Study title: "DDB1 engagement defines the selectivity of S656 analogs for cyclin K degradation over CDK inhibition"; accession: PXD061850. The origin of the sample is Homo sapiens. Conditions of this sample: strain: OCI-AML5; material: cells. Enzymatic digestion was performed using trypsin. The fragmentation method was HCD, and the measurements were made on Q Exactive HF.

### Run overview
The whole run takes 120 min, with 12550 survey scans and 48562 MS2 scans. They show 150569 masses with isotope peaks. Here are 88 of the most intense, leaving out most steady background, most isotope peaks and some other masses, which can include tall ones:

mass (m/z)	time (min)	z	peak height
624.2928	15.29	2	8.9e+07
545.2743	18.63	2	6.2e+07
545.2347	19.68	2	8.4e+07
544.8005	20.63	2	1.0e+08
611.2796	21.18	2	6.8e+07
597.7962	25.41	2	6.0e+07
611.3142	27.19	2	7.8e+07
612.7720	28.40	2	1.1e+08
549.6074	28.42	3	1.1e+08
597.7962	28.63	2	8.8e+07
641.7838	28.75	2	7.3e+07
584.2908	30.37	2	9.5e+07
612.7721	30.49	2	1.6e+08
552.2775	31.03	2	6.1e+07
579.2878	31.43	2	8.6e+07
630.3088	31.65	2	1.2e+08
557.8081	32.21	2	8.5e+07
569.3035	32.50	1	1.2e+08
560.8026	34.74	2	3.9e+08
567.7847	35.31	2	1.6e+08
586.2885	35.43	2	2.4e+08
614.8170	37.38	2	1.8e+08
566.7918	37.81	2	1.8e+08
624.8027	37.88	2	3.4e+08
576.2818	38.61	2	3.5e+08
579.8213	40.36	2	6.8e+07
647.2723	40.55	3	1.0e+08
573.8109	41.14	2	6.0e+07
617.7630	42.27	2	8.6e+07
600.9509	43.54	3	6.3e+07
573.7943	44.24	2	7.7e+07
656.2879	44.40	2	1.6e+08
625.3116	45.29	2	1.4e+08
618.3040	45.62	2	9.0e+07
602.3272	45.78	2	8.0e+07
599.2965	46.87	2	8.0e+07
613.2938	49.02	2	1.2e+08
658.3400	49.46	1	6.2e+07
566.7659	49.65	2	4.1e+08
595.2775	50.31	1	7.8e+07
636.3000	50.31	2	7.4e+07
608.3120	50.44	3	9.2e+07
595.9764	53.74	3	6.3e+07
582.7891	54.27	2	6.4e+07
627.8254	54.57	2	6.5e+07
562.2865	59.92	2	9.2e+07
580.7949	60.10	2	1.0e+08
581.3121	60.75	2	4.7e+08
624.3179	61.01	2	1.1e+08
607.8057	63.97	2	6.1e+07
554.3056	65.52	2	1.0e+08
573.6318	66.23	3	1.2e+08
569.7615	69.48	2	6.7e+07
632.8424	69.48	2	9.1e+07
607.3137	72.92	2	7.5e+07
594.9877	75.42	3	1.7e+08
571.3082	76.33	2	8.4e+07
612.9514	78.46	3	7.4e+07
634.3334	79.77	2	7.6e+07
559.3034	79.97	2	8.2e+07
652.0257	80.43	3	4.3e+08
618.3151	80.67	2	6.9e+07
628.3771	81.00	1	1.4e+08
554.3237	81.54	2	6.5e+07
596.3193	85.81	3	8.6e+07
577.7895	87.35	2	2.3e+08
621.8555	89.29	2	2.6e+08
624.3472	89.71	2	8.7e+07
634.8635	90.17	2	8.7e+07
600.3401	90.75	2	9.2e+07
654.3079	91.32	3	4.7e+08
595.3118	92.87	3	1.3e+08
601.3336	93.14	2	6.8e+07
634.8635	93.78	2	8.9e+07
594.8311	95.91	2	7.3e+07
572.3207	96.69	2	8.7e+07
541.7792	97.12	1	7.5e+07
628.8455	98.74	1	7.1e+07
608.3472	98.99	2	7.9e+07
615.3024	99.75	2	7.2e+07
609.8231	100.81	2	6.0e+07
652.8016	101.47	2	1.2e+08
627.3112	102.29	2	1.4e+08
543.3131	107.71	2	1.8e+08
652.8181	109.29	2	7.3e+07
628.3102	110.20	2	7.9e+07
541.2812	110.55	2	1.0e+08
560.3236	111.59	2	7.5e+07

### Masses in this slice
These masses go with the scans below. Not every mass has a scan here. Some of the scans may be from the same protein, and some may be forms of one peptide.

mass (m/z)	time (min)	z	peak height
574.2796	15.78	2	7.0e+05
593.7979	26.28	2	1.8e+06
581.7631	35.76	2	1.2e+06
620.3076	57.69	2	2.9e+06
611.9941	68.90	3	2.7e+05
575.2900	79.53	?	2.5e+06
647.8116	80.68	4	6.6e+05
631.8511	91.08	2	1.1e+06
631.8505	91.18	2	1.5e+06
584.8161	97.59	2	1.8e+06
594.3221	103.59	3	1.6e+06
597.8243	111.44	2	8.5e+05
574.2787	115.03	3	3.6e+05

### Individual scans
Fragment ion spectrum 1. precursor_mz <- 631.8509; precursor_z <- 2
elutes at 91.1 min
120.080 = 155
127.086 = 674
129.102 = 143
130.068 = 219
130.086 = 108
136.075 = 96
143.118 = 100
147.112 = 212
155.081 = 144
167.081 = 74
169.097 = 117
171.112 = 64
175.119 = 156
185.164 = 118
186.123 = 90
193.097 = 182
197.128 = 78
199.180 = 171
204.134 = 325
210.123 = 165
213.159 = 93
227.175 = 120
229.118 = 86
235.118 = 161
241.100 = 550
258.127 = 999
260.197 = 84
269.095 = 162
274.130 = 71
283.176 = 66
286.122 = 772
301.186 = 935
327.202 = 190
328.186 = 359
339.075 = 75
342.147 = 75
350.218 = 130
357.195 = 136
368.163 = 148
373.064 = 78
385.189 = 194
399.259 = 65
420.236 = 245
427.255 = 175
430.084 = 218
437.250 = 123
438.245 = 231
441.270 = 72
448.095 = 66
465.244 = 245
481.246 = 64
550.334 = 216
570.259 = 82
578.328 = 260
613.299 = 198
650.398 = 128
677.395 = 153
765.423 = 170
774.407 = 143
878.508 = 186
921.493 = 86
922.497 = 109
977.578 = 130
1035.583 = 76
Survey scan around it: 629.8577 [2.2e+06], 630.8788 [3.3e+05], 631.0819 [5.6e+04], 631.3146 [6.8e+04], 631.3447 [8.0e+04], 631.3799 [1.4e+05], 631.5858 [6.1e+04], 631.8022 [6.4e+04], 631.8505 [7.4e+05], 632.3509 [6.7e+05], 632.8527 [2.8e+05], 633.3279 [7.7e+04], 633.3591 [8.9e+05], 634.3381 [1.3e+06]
Shortlist: {"[+26.0157]-QMVIDVLHPGK": "85%", "other": "15%"}
Source protein: Small ribosomal subunit protein eS24 (RPS24, P62847)
Fragment annotation:
147.112  y1
204.134  y2
301.186  y3
438.245  y4
650.398  y6
765.423  y7
878.508  y8
977.578  y9
155.081  b1
286.122  b2
385.189  b3
613.299  b5
129.102  y1-H2O
130.086  y1-NH3
186.123  y2-H2O
283.176  y3-H2O
420.236  y4-H2O
269.095  b2-NH3
368.163  b3-NH3
481.246  b4-NH3
127.086  a1
258.127  a2
357.195  a3
185.164  int(VI-CO)
213.159  int(VI)
229.118  int(ID)
235.118  int(HP)
328.186  int(VID)
350.218  int(VLH)
427.255  int(VIDV)
441.270  int(IDVL)
465.244  int(DVLH)

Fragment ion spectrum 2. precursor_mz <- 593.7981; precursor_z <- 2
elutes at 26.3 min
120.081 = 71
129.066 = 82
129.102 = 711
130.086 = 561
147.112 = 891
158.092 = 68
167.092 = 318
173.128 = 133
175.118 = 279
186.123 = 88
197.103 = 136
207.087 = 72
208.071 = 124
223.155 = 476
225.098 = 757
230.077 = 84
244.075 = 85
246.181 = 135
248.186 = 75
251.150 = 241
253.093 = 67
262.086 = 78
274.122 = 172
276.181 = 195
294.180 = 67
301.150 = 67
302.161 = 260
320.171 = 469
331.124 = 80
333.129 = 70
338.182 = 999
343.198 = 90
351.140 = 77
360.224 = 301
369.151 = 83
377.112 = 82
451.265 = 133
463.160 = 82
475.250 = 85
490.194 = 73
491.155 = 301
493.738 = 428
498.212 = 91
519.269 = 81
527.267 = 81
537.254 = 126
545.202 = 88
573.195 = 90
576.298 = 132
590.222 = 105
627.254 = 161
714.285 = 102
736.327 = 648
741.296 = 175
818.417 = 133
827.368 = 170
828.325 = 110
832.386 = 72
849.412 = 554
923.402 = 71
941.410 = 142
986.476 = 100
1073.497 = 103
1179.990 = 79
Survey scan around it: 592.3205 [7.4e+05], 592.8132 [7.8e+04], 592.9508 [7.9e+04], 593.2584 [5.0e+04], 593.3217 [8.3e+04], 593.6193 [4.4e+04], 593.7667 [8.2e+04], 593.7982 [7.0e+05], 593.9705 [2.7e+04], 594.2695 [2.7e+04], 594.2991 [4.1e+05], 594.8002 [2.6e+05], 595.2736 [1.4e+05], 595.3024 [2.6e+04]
Shortlist: {"ISHIC[+57.0215]TDNVK": "99%"}
Source protein: Phosphatidylinositol 3,4,5-trisphosphate 5-phosphatase 1 (INPP5D, Q92835)
Fragment annotation:
147.112  y1
246.181  y2
360.224  y3
475.250  y4
576.298  y5
736.327  y6
849.412  y7
986.476  y8
493.738  y8(2+)
1073.497  y9
537.254  y9(2+)
338.182  b3
451.265  b4
827.368  b7
941.410  b8
129.102  y1-H2O
130.086  y1-NH3
343.198  y3-NH3
832.386  y7-NH3
320.171  b3-H2O
923.402  b8-H2O
173.128  a2
197.103  int(SH-CO)
207.087  int(SH-H2O)
223.155  int(HI-CO)
225.098  int(SH)
230.077  int(DN)
244.075  int(C[+57.0215]T-H2O)
251.150  int(HI)
262.086  int(C[+57.0215]T)
274.122  int(IC[+57.0215])
331.124  int(TDN)
377.112  int(C[+57.0215]TD)
490.194  int(IC[+57.0215]TD)
491.155  int(C[+57.0215]TDN)
498.212  int(SHIC[+57.0215])

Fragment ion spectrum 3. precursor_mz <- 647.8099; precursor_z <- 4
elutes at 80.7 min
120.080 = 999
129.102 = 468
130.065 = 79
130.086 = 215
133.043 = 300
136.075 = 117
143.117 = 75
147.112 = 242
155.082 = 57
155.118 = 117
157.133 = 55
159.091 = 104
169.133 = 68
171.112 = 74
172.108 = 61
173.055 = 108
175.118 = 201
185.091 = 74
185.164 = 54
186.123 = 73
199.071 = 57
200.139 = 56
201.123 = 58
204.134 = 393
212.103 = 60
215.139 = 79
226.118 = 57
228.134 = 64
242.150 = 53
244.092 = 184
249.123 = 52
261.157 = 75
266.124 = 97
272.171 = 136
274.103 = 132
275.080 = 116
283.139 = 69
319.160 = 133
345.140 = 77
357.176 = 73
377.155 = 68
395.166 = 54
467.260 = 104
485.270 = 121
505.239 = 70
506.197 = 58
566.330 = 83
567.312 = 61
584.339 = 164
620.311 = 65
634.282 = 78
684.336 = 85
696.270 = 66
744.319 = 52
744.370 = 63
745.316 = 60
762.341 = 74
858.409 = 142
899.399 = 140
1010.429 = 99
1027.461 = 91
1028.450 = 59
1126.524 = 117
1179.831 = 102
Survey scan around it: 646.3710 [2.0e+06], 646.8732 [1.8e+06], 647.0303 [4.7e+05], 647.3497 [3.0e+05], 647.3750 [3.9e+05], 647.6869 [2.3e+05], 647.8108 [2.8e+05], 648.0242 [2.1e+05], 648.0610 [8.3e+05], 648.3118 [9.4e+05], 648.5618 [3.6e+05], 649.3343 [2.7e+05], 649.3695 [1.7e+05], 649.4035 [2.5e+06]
Shortlist: {"[+26.0157]-KTQTVC[+57.0215]NFTDGALVQHQEWDGK": "90%"}
Source protein: Fatty acid-binding protein 5 (FABP5, Q01469)
Fragment annotation:
147.112  y1
204.134  y2
319.160  y3
505.239  y4
634.282  y5
762.341  y6
899.399  y7
1027.461  y8
1126.524  y9
620.311  y10(2+)
684.336  y12(2+)
155.118  b1
485.270  b4
584.339  b5
744.370  b6
858.409  b7
129.102  y1-H2O
130.086  y1-NH3
186.123  y2-H2O
745.316  y6-NH3
1010.429  y8-NH3
467.260  b4-H2O
566.330  b5-H2O
567.312  b5-NH3
173.055  int(DG)
200.139  int(VQ-CO)
201.123  int(TV)
228.134  int(VQ)
242.150  int(GAL)
244.092  int(DGA)
249.123  int(FT)
266.124  int(QH)
274.103  int(TDG)
275.080  int(C[+57.0215]N)
345.140  int(TDGA)
357.176  int(DGAL)
377.155  int(HQE-H2O)
395.166  int(HQE)
120.080  imm(F)
133.043  imm(C(cam))
159.091  imm(W)

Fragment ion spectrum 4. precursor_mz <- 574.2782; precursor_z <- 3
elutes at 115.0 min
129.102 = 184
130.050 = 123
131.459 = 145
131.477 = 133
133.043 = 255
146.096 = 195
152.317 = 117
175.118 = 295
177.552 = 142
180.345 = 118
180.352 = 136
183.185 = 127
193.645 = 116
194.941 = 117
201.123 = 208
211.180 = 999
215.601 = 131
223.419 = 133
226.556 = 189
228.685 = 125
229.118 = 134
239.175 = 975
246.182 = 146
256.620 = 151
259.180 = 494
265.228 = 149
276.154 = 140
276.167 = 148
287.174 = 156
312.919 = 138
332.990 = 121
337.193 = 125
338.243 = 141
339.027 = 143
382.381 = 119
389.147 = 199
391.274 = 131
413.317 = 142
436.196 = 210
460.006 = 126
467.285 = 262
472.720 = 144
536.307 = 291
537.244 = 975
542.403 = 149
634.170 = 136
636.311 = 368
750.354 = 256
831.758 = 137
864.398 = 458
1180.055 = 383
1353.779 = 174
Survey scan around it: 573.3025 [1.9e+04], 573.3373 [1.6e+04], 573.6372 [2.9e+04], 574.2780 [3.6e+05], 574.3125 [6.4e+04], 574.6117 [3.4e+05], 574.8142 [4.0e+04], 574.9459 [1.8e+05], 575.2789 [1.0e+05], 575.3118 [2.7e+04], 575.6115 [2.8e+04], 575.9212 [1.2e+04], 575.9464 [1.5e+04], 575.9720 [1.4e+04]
Shortlist: {"[+26.0157]-LVVEC[+57.0215]VMNNVTC[+57.0215]TR": "85%", "other": "15%"}
Source protein: Fatty acid-binding protein 5 (FABP5, Q01469)
Fragment annotation:
175.118  y1
276.167  y2
436.196  y3
537.244  y4
636.311  y5
750.354  y6
864.398  y7
239.175  b2
338.243  b3
467.285  b4
211.180  a2
201.123  int(VT)
229.118  int(VE)
389.147  int(VEC[+57.0215])
133.043  imm(C(cam))

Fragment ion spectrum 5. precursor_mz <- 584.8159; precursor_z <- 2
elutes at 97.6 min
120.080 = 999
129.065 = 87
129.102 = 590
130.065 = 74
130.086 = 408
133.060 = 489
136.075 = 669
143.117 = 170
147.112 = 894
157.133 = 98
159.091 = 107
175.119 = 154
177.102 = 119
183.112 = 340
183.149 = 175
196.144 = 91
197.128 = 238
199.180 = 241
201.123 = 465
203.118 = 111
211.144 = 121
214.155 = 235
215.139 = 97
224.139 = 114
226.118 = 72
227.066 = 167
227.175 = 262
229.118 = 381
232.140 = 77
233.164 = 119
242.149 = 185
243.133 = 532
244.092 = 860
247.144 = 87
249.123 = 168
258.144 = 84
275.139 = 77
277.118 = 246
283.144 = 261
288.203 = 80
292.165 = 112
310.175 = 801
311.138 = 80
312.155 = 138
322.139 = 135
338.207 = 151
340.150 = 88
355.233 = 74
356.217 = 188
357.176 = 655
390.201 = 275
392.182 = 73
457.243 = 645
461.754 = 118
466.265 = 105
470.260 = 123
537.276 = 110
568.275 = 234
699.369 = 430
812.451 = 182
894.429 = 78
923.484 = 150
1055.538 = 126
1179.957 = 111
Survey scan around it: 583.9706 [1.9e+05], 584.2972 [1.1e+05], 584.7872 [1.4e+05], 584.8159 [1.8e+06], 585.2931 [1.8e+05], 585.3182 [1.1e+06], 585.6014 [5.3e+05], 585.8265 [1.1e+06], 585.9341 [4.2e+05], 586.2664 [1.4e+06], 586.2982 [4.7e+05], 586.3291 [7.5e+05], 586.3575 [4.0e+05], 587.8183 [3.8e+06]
Shortlist: {"LDQLIEFYK": "99%"}
Source protein: Phosphatidylinositol 3,4,5-trisphosphate 5-phosphatase 1 (INPP5D, Q92835)
Fragment annotation:
147.112  y1
310.175  y2
457.243  y3
699.369  y5
812.451  y6
1055.538  y8
229.118  b2
357.176  b3
470.260  b4
129.102  y1-H2O
130.086  y1-NH3
292.165  y2-H2O
568.275  y4-H2O
923.484  y7-NH3
461.754  y7-H2O(2+)
340.150  b3-NH3
201.123  a2
199.180  int(LI-CO)
214.155  int(QL-CO)
215.139  int(IE-CO)
227.175  int(LI)
242.149  int(QL)
243.133  int(IE)
244.092  int(DQ)
249.123  int(EF-CO)
277.118  int(EF)
283.144  int(FY-CO)
311.138  int(FY)
338.207  int(LIE-H2O)
355.233  int(QLI)
356.217  int(LIE)
390.201  int(IEF)
120.080  imm(F)
136.075  imm(Y)

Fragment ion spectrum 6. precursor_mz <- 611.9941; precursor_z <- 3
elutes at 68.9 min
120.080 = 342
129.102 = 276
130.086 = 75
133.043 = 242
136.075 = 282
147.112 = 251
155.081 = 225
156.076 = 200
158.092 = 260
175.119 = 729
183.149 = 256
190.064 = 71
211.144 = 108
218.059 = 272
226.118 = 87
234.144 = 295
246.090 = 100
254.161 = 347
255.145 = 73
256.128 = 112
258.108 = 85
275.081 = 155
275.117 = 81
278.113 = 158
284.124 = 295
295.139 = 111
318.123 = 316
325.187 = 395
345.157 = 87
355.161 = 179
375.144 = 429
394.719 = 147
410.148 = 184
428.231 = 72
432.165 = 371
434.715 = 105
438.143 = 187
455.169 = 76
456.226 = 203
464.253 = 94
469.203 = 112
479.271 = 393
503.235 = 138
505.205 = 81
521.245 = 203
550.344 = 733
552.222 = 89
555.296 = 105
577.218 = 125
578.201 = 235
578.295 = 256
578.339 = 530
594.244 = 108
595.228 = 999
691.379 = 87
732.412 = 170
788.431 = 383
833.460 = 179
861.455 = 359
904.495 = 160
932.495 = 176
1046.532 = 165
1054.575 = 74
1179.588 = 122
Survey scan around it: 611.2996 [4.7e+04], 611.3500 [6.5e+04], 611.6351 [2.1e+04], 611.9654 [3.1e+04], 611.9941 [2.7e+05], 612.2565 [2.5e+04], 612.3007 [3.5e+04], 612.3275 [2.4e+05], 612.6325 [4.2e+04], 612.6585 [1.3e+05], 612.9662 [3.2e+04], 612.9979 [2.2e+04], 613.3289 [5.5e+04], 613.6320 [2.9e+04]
Shortlist: {"PRPQVPGEANPINMVSK": "99%"}
Source protein: Phosphatidylinositol 3,4,5-trisphosphate 5-phosphatase 1 (INPP5D, Q92835)
Fragment annotation:
147.112  y1
234.144  y2
464.253  y4
578.295  y5
691.379  y6
788.431  y7
394.719  y7(2+)
254.161  b2
479.271  b4
578.339  b5
732.412  b7
861.455  b8
932.495  b9
1046.532  b10
129.102  y1-H2O
130.086  y1-NH3
550.344  a5
833.460  a8
904.495  a9
258.108  int(GEA)
284.124  int(PGE)
325.187  int(PQV)
345.157  int(NMV)
355.161  int(PGEA)
456.226  int(PINM)
469.203  int(PGEAN)
555.296  int(PINMV)

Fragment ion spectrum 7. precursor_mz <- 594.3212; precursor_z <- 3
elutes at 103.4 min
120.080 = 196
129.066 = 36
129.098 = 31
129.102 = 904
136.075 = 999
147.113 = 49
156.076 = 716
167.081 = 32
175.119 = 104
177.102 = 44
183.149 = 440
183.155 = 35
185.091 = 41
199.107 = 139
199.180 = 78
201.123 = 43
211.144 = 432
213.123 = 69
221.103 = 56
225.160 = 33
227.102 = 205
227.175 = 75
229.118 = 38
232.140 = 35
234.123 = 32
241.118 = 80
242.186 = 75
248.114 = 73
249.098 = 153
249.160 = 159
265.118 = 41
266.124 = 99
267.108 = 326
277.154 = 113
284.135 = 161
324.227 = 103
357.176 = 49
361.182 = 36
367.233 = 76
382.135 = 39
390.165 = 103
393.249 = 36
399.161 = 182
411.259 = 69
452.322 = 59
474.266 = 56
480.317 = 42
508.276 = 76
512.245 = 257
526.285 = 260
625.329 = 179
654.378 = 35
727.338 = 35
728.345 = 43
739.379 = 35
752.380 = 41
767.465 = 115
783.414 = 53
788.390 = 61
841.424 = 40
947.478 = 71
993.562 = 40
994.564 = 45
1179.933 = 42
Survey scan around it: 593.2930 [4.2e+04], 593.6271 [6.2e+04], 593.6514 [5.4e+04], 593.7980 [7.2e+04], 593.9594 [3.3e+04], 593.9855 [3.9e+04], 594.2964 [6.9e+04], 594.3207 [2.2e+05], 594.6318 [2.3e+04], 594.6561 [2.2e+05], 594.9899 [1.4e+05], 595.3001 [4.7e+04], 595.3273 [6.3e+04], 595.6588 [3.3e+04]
Shortlist: {"LKPIISDPEYLLDQH": "99%"}
Source protein: Phosphatidylinositol 3,4,5-trisphosphate 5-phosphatase 1 (INPP5D, Q92835)
Fragment annotation:
156.076  y1
284.135  y2
399.161  y3
512.245  y4
625.329  y5
788.390  y6
242.186  b2
452.322  b4
767.465  b7
993.562  b9
266.124  y2-H2O
267.108  y2-NH3
382.135  y3-NH3
248.114  y4-NH3(2+)
225.160  b2-NH3
324.227  int(PII)
357.176  int(LDQ)
390.165  int(PEY)
411.259  int(PIIS)
526.285  int(PIISD)
136.075  imm(Y)
994.564  b9 iso1

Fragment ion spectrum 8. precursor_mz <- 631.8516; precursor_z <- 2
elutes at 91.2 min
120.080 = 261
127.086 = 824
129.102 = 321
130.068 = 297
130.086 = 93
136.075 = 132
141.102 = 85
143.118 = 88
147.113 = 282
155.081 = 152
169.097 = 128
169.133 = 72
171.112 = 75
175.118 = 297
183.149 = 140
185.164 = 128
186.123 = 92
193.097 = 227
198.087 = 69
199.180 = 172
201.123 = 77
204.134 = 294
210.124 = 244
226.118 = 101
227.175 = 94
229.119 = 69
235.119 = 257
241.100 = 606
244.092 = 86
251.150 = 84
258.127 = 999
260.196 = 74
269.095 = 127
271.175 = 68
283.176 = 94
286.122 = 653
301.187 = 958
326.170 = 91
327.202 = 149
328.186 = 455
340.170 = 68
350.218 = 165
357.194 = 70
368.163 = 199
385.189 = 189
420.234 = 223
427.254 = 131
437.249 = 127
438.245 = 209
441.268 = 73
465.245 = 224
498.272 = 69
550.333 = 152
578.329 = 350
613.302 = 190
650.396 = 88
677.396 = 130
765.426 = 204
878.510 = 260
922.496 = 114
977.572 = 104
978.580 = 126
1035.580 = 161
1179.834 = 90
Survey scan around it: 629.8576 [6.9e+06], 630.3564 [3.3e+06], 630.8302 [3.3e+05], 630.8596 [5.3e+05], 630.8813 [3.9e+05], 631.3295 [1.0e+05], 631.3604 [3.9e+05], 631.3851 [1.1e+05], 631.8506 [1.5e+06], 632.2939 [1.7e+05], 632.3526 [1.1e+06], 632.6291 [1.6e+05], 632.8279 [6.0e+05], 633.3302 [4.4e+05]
Same precursor as scan 1 and at about the same time. The peaks in common include that scan's y1, y2, y3, y4, y6, y7, y8 and y9.
Shortlist: {"[+26.0157]-QMVIDVLHPGK": "90%"}
Source protein: Small ribosomal subunit protein eS24 (RPS24, P62847)
Fragment annotation:
147.113  y1
204.134  y2
301.187  y3
438.245  y4
650.396  y6
765.426  y7
878.510  y8
977.572  y9
155.081  b1
286.122  b2
385.189  b3
498.272  b4
613.302  b5
129.102  y1-H2O
130.086  y1-NH3
186.123  y2-H2O
283.176  y3-H2O
420.234  y4-H2O
269.095  b2-NH3
368.163  b3-NH3
127.086  a1
258.127  a2
357.194  a3
201.123  int(ID-CO)
229.119  int(ID)
235.119  int(HP)
251.150  int(LH)
328.186  int(VID)
350.218  int(VLH)
427.254  int(VIDV)
441.268  int(IDVL)
465.245  int(DVLH)
978.580  y9 iso1

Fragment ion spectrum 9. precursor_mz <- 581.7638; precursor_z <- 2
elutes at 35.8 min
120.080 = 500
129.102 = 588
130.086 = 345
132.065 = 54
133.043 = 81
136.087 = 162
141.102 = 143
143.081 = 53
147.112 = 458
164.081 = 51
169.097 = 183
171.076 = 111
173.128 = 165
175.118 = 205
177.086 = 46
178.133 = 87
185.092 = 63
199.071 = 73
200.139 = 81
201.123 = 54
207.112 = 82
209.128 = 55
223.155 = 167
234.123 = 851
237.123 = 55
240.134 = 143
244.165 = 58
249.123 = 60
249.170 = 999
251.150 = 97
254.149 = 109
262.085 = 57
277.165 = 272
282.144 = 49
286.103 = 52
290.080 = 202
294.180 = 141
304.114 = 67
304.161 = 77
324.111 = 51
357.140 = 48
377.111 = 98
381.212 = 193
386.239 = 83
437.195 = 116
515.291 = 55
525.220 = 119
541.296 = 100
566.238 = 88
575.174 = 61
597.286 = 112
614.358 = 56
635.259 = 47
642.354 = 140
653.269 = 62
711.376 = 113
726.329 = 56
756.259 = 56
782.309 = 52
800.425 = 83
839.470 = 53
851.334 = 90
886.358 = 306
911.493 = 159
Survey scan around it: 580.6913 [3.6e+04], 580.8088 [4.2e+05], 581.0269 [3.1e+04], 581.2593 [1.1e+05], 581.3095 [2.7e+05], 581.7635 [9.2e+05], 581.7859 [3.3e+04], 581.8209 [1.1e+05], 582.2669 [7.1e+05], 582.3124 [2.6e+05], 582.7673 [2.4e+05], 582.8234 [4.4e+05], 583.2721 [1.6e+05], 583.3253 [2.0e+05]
Shortlist: {"[+26.0157]-LHC[+57.0215]ESESFK": "85%", "other": "15%"}
Source protein: DNA-directed RNA polymerases I, II, and III subunit RPABC3 (POLR2H, P52434)
Fragment annotation:
147.112  y1
294.180  y2
381.212  y3
597.286  y5
726.329  y6
886.358  y7
277.165  b2
437.195  b3
566.238  b4
653.269  b5
782.309  b6
129.102  y1-H2O
130.086  y1-NH3
635.259  b5-H2O
851.334  b7-H2O
249.170  a2
262.085  int(C[+57.0215]E-CO)
286.103  int(SES-H2O)
290.080  int(C[+57.0215]E)
304.114  int(SES)
377.111  int(C[+57.0215]ES)
120.080  imm(F)
133.043  imm(C(cam))

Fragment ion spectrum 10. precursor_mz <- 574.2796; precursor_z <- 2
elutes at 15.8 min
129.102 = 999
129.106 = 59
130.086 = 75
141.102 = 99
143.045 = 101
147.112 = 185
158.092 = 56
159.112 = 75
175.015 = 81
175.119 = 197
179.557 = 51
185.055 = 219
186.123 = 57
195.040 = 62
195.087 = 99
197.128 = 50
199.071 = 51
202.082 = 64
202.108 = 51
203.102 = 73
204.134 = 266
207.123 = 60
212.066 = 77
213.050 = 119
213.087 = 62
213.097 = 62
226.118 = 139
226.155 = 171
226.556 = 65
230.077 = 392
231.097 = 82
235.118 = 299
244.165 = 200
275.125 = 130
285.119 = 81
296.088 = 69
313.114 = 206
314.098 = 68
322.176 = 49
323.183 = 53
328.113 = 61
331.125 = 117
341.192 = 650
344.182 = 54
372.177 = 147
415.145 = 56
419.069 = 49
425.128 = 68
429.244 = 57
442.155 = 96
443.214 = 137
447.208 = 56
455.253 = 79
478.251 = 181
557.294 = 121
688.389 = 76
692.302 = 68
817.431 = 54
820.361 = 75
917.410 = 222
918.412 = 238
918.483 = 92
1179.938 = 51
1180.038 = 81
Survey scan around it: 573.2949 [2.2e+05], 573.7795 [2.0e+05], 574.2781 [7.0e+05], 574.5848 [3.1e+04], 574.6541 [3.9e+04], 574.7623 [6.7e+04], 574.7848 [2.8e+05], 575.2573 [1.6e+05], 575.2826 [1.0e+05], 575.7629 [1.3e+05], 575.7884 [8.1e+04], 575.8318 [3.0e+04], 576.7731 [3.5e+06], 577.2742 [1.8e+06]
Shortlist: {"DNTELPHHGK": "99%"}
Source protein: Phosphatidylinositol 3,4,5-trisphosphate 5-phosphatase 1 (INPP5D, Q92835)
Fragment annotation:
147.112  y1
204.134  y2
341.192  y3
478.251  y4
688.389  y6
817.431  y7
918.483  y8
230.077  b2
331.125  b3
129.102  y1-H2O
130.086  y1-NH3
186.123  y2-H2O
323.183  y3-H2O
212.066  b2-H2O
213.050  b2-NH3
313.114  b3-H2O
314.098  b3-NH3
442.155  b4-H2O
202.082  a2
344.182  int(TEL)
372.177  int(PHH)

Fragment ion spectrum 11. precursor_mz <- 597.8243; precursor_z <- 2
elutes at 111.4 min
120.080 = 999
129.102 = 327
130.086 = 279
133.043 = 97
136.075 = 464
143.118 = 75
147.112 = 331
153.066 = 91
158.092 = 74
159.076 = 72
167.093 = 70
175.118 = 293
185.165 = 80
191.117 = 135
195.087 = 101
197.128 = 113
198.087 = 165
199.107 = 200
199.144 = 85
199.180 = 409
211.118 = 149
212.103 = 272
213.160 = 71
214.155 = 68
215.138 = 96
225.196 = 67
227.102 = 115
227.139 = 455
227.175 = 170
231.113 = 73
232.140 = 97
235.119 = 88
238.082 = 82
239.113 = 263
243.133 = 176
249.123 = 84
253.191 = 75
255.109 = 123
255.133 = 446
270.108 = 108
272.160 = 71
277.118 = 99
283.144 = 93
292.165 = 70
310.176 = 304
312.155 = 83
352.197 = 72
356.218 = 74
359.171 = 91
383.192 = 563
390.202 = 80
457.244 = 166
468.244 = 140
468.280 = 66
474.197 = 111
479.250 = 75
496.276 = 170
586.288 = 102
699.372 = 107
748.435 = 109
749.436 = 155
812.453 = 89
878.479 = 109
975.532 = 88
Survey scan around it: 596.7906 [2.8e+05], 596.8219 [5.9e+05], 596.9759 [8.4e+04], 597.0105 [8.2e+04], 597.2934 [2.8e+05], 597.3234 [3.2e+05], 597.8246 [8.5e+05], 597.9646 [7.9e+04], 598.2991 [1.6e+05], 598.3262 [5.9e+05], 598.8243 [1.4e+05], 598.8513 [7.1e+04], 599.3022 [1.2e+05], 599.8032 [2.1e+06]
Relative to scan 5, this peptide measures about 26.02 Da heavier. The peaks in common include scan 5's y1, y2, y3, y5 and y6. Shifted by that mass: that scan's b2 to 255.133, b3 to 383.192, b4 to 496.276.
Shortlist: {"[+26.0157]-LDQLIEFYK": "85%", "other": "15%"}
Source protein: Phosphatidylinositol 3,4,5-trisphosphate 5-phosphatase 1 (INPP5D, Q92835)
Fragment annotation:
147.112  y1
310.176  y2
457.244  y3
586.288  y4
699.372  y5
812.453  y6
255.133  b2
383.192  b3
496.276  b4
129.102  y1-H2O
130.086  y1-NH3
292.165  y2-H2O
479.250  b4-NH3
227.139  a2
468.280  a4
199.180  int(LI-CO)
215.138  int(IE-CO)
227.175  int(LI)
243.133  int(IE)
249.123  int(EF-CO)
277.118  int(EF)
356.218  int(LIE)
390.202  int(IEF)
120.080  imm(F)
136.075  imm(Y)

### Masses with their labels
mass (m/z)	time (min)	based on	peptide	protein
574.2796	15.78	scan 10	DNTELPHHGK	INPP5D
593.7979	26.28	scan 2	ISHIC[+57.0215]TDNVK	INPP5D
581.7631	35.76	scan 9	[+26.0157]-LHC[+57.0215]ESESFK	POLR2H
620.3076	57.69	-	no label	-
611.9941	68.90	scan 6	PRPQVPGEANPINMVSK	INPP5D
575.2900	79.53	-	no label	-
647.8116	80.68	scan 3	[+26.0157]-KTQTVC[+57.0215]NFTDGALVQHQEWDGK	FABP5
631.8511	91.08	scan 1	[+26.0157]-QMVIDVLHPGK	RPS24
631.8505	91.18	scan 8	[+26.0157]-QMVIDVLHPGK	RPS24
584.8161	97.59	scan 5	LDQLIEFYK	INPP5D
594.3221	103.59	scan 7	LKPIISDPEYLLDQH	INPP5D
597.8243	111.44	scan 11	[+26.0157]-LDQLIEFYK	INPP5D
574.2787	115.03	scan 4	[+26.0157]-LVVEC[+57.0215]VMNNVTC[+57.0215]TR	FABP5

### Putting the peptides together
- Scans 2, 5, 6, 7, 10 and 11: 5 peptides of Phosphatidylinositol 3,4,5-trisphosphate 5-phosphatase 1 (INPP5D, Q92835). These scans cover residues 79-87, 248-264, 502-511, 787-801 and 1163-1172 of its 1189 residues.
- Scans 3 and 4: 2 peptides of Fatty acid-binding protein 5 (FABP5, Q01469). These scans cover residues 82-103 and 116-129 of its 135 residues.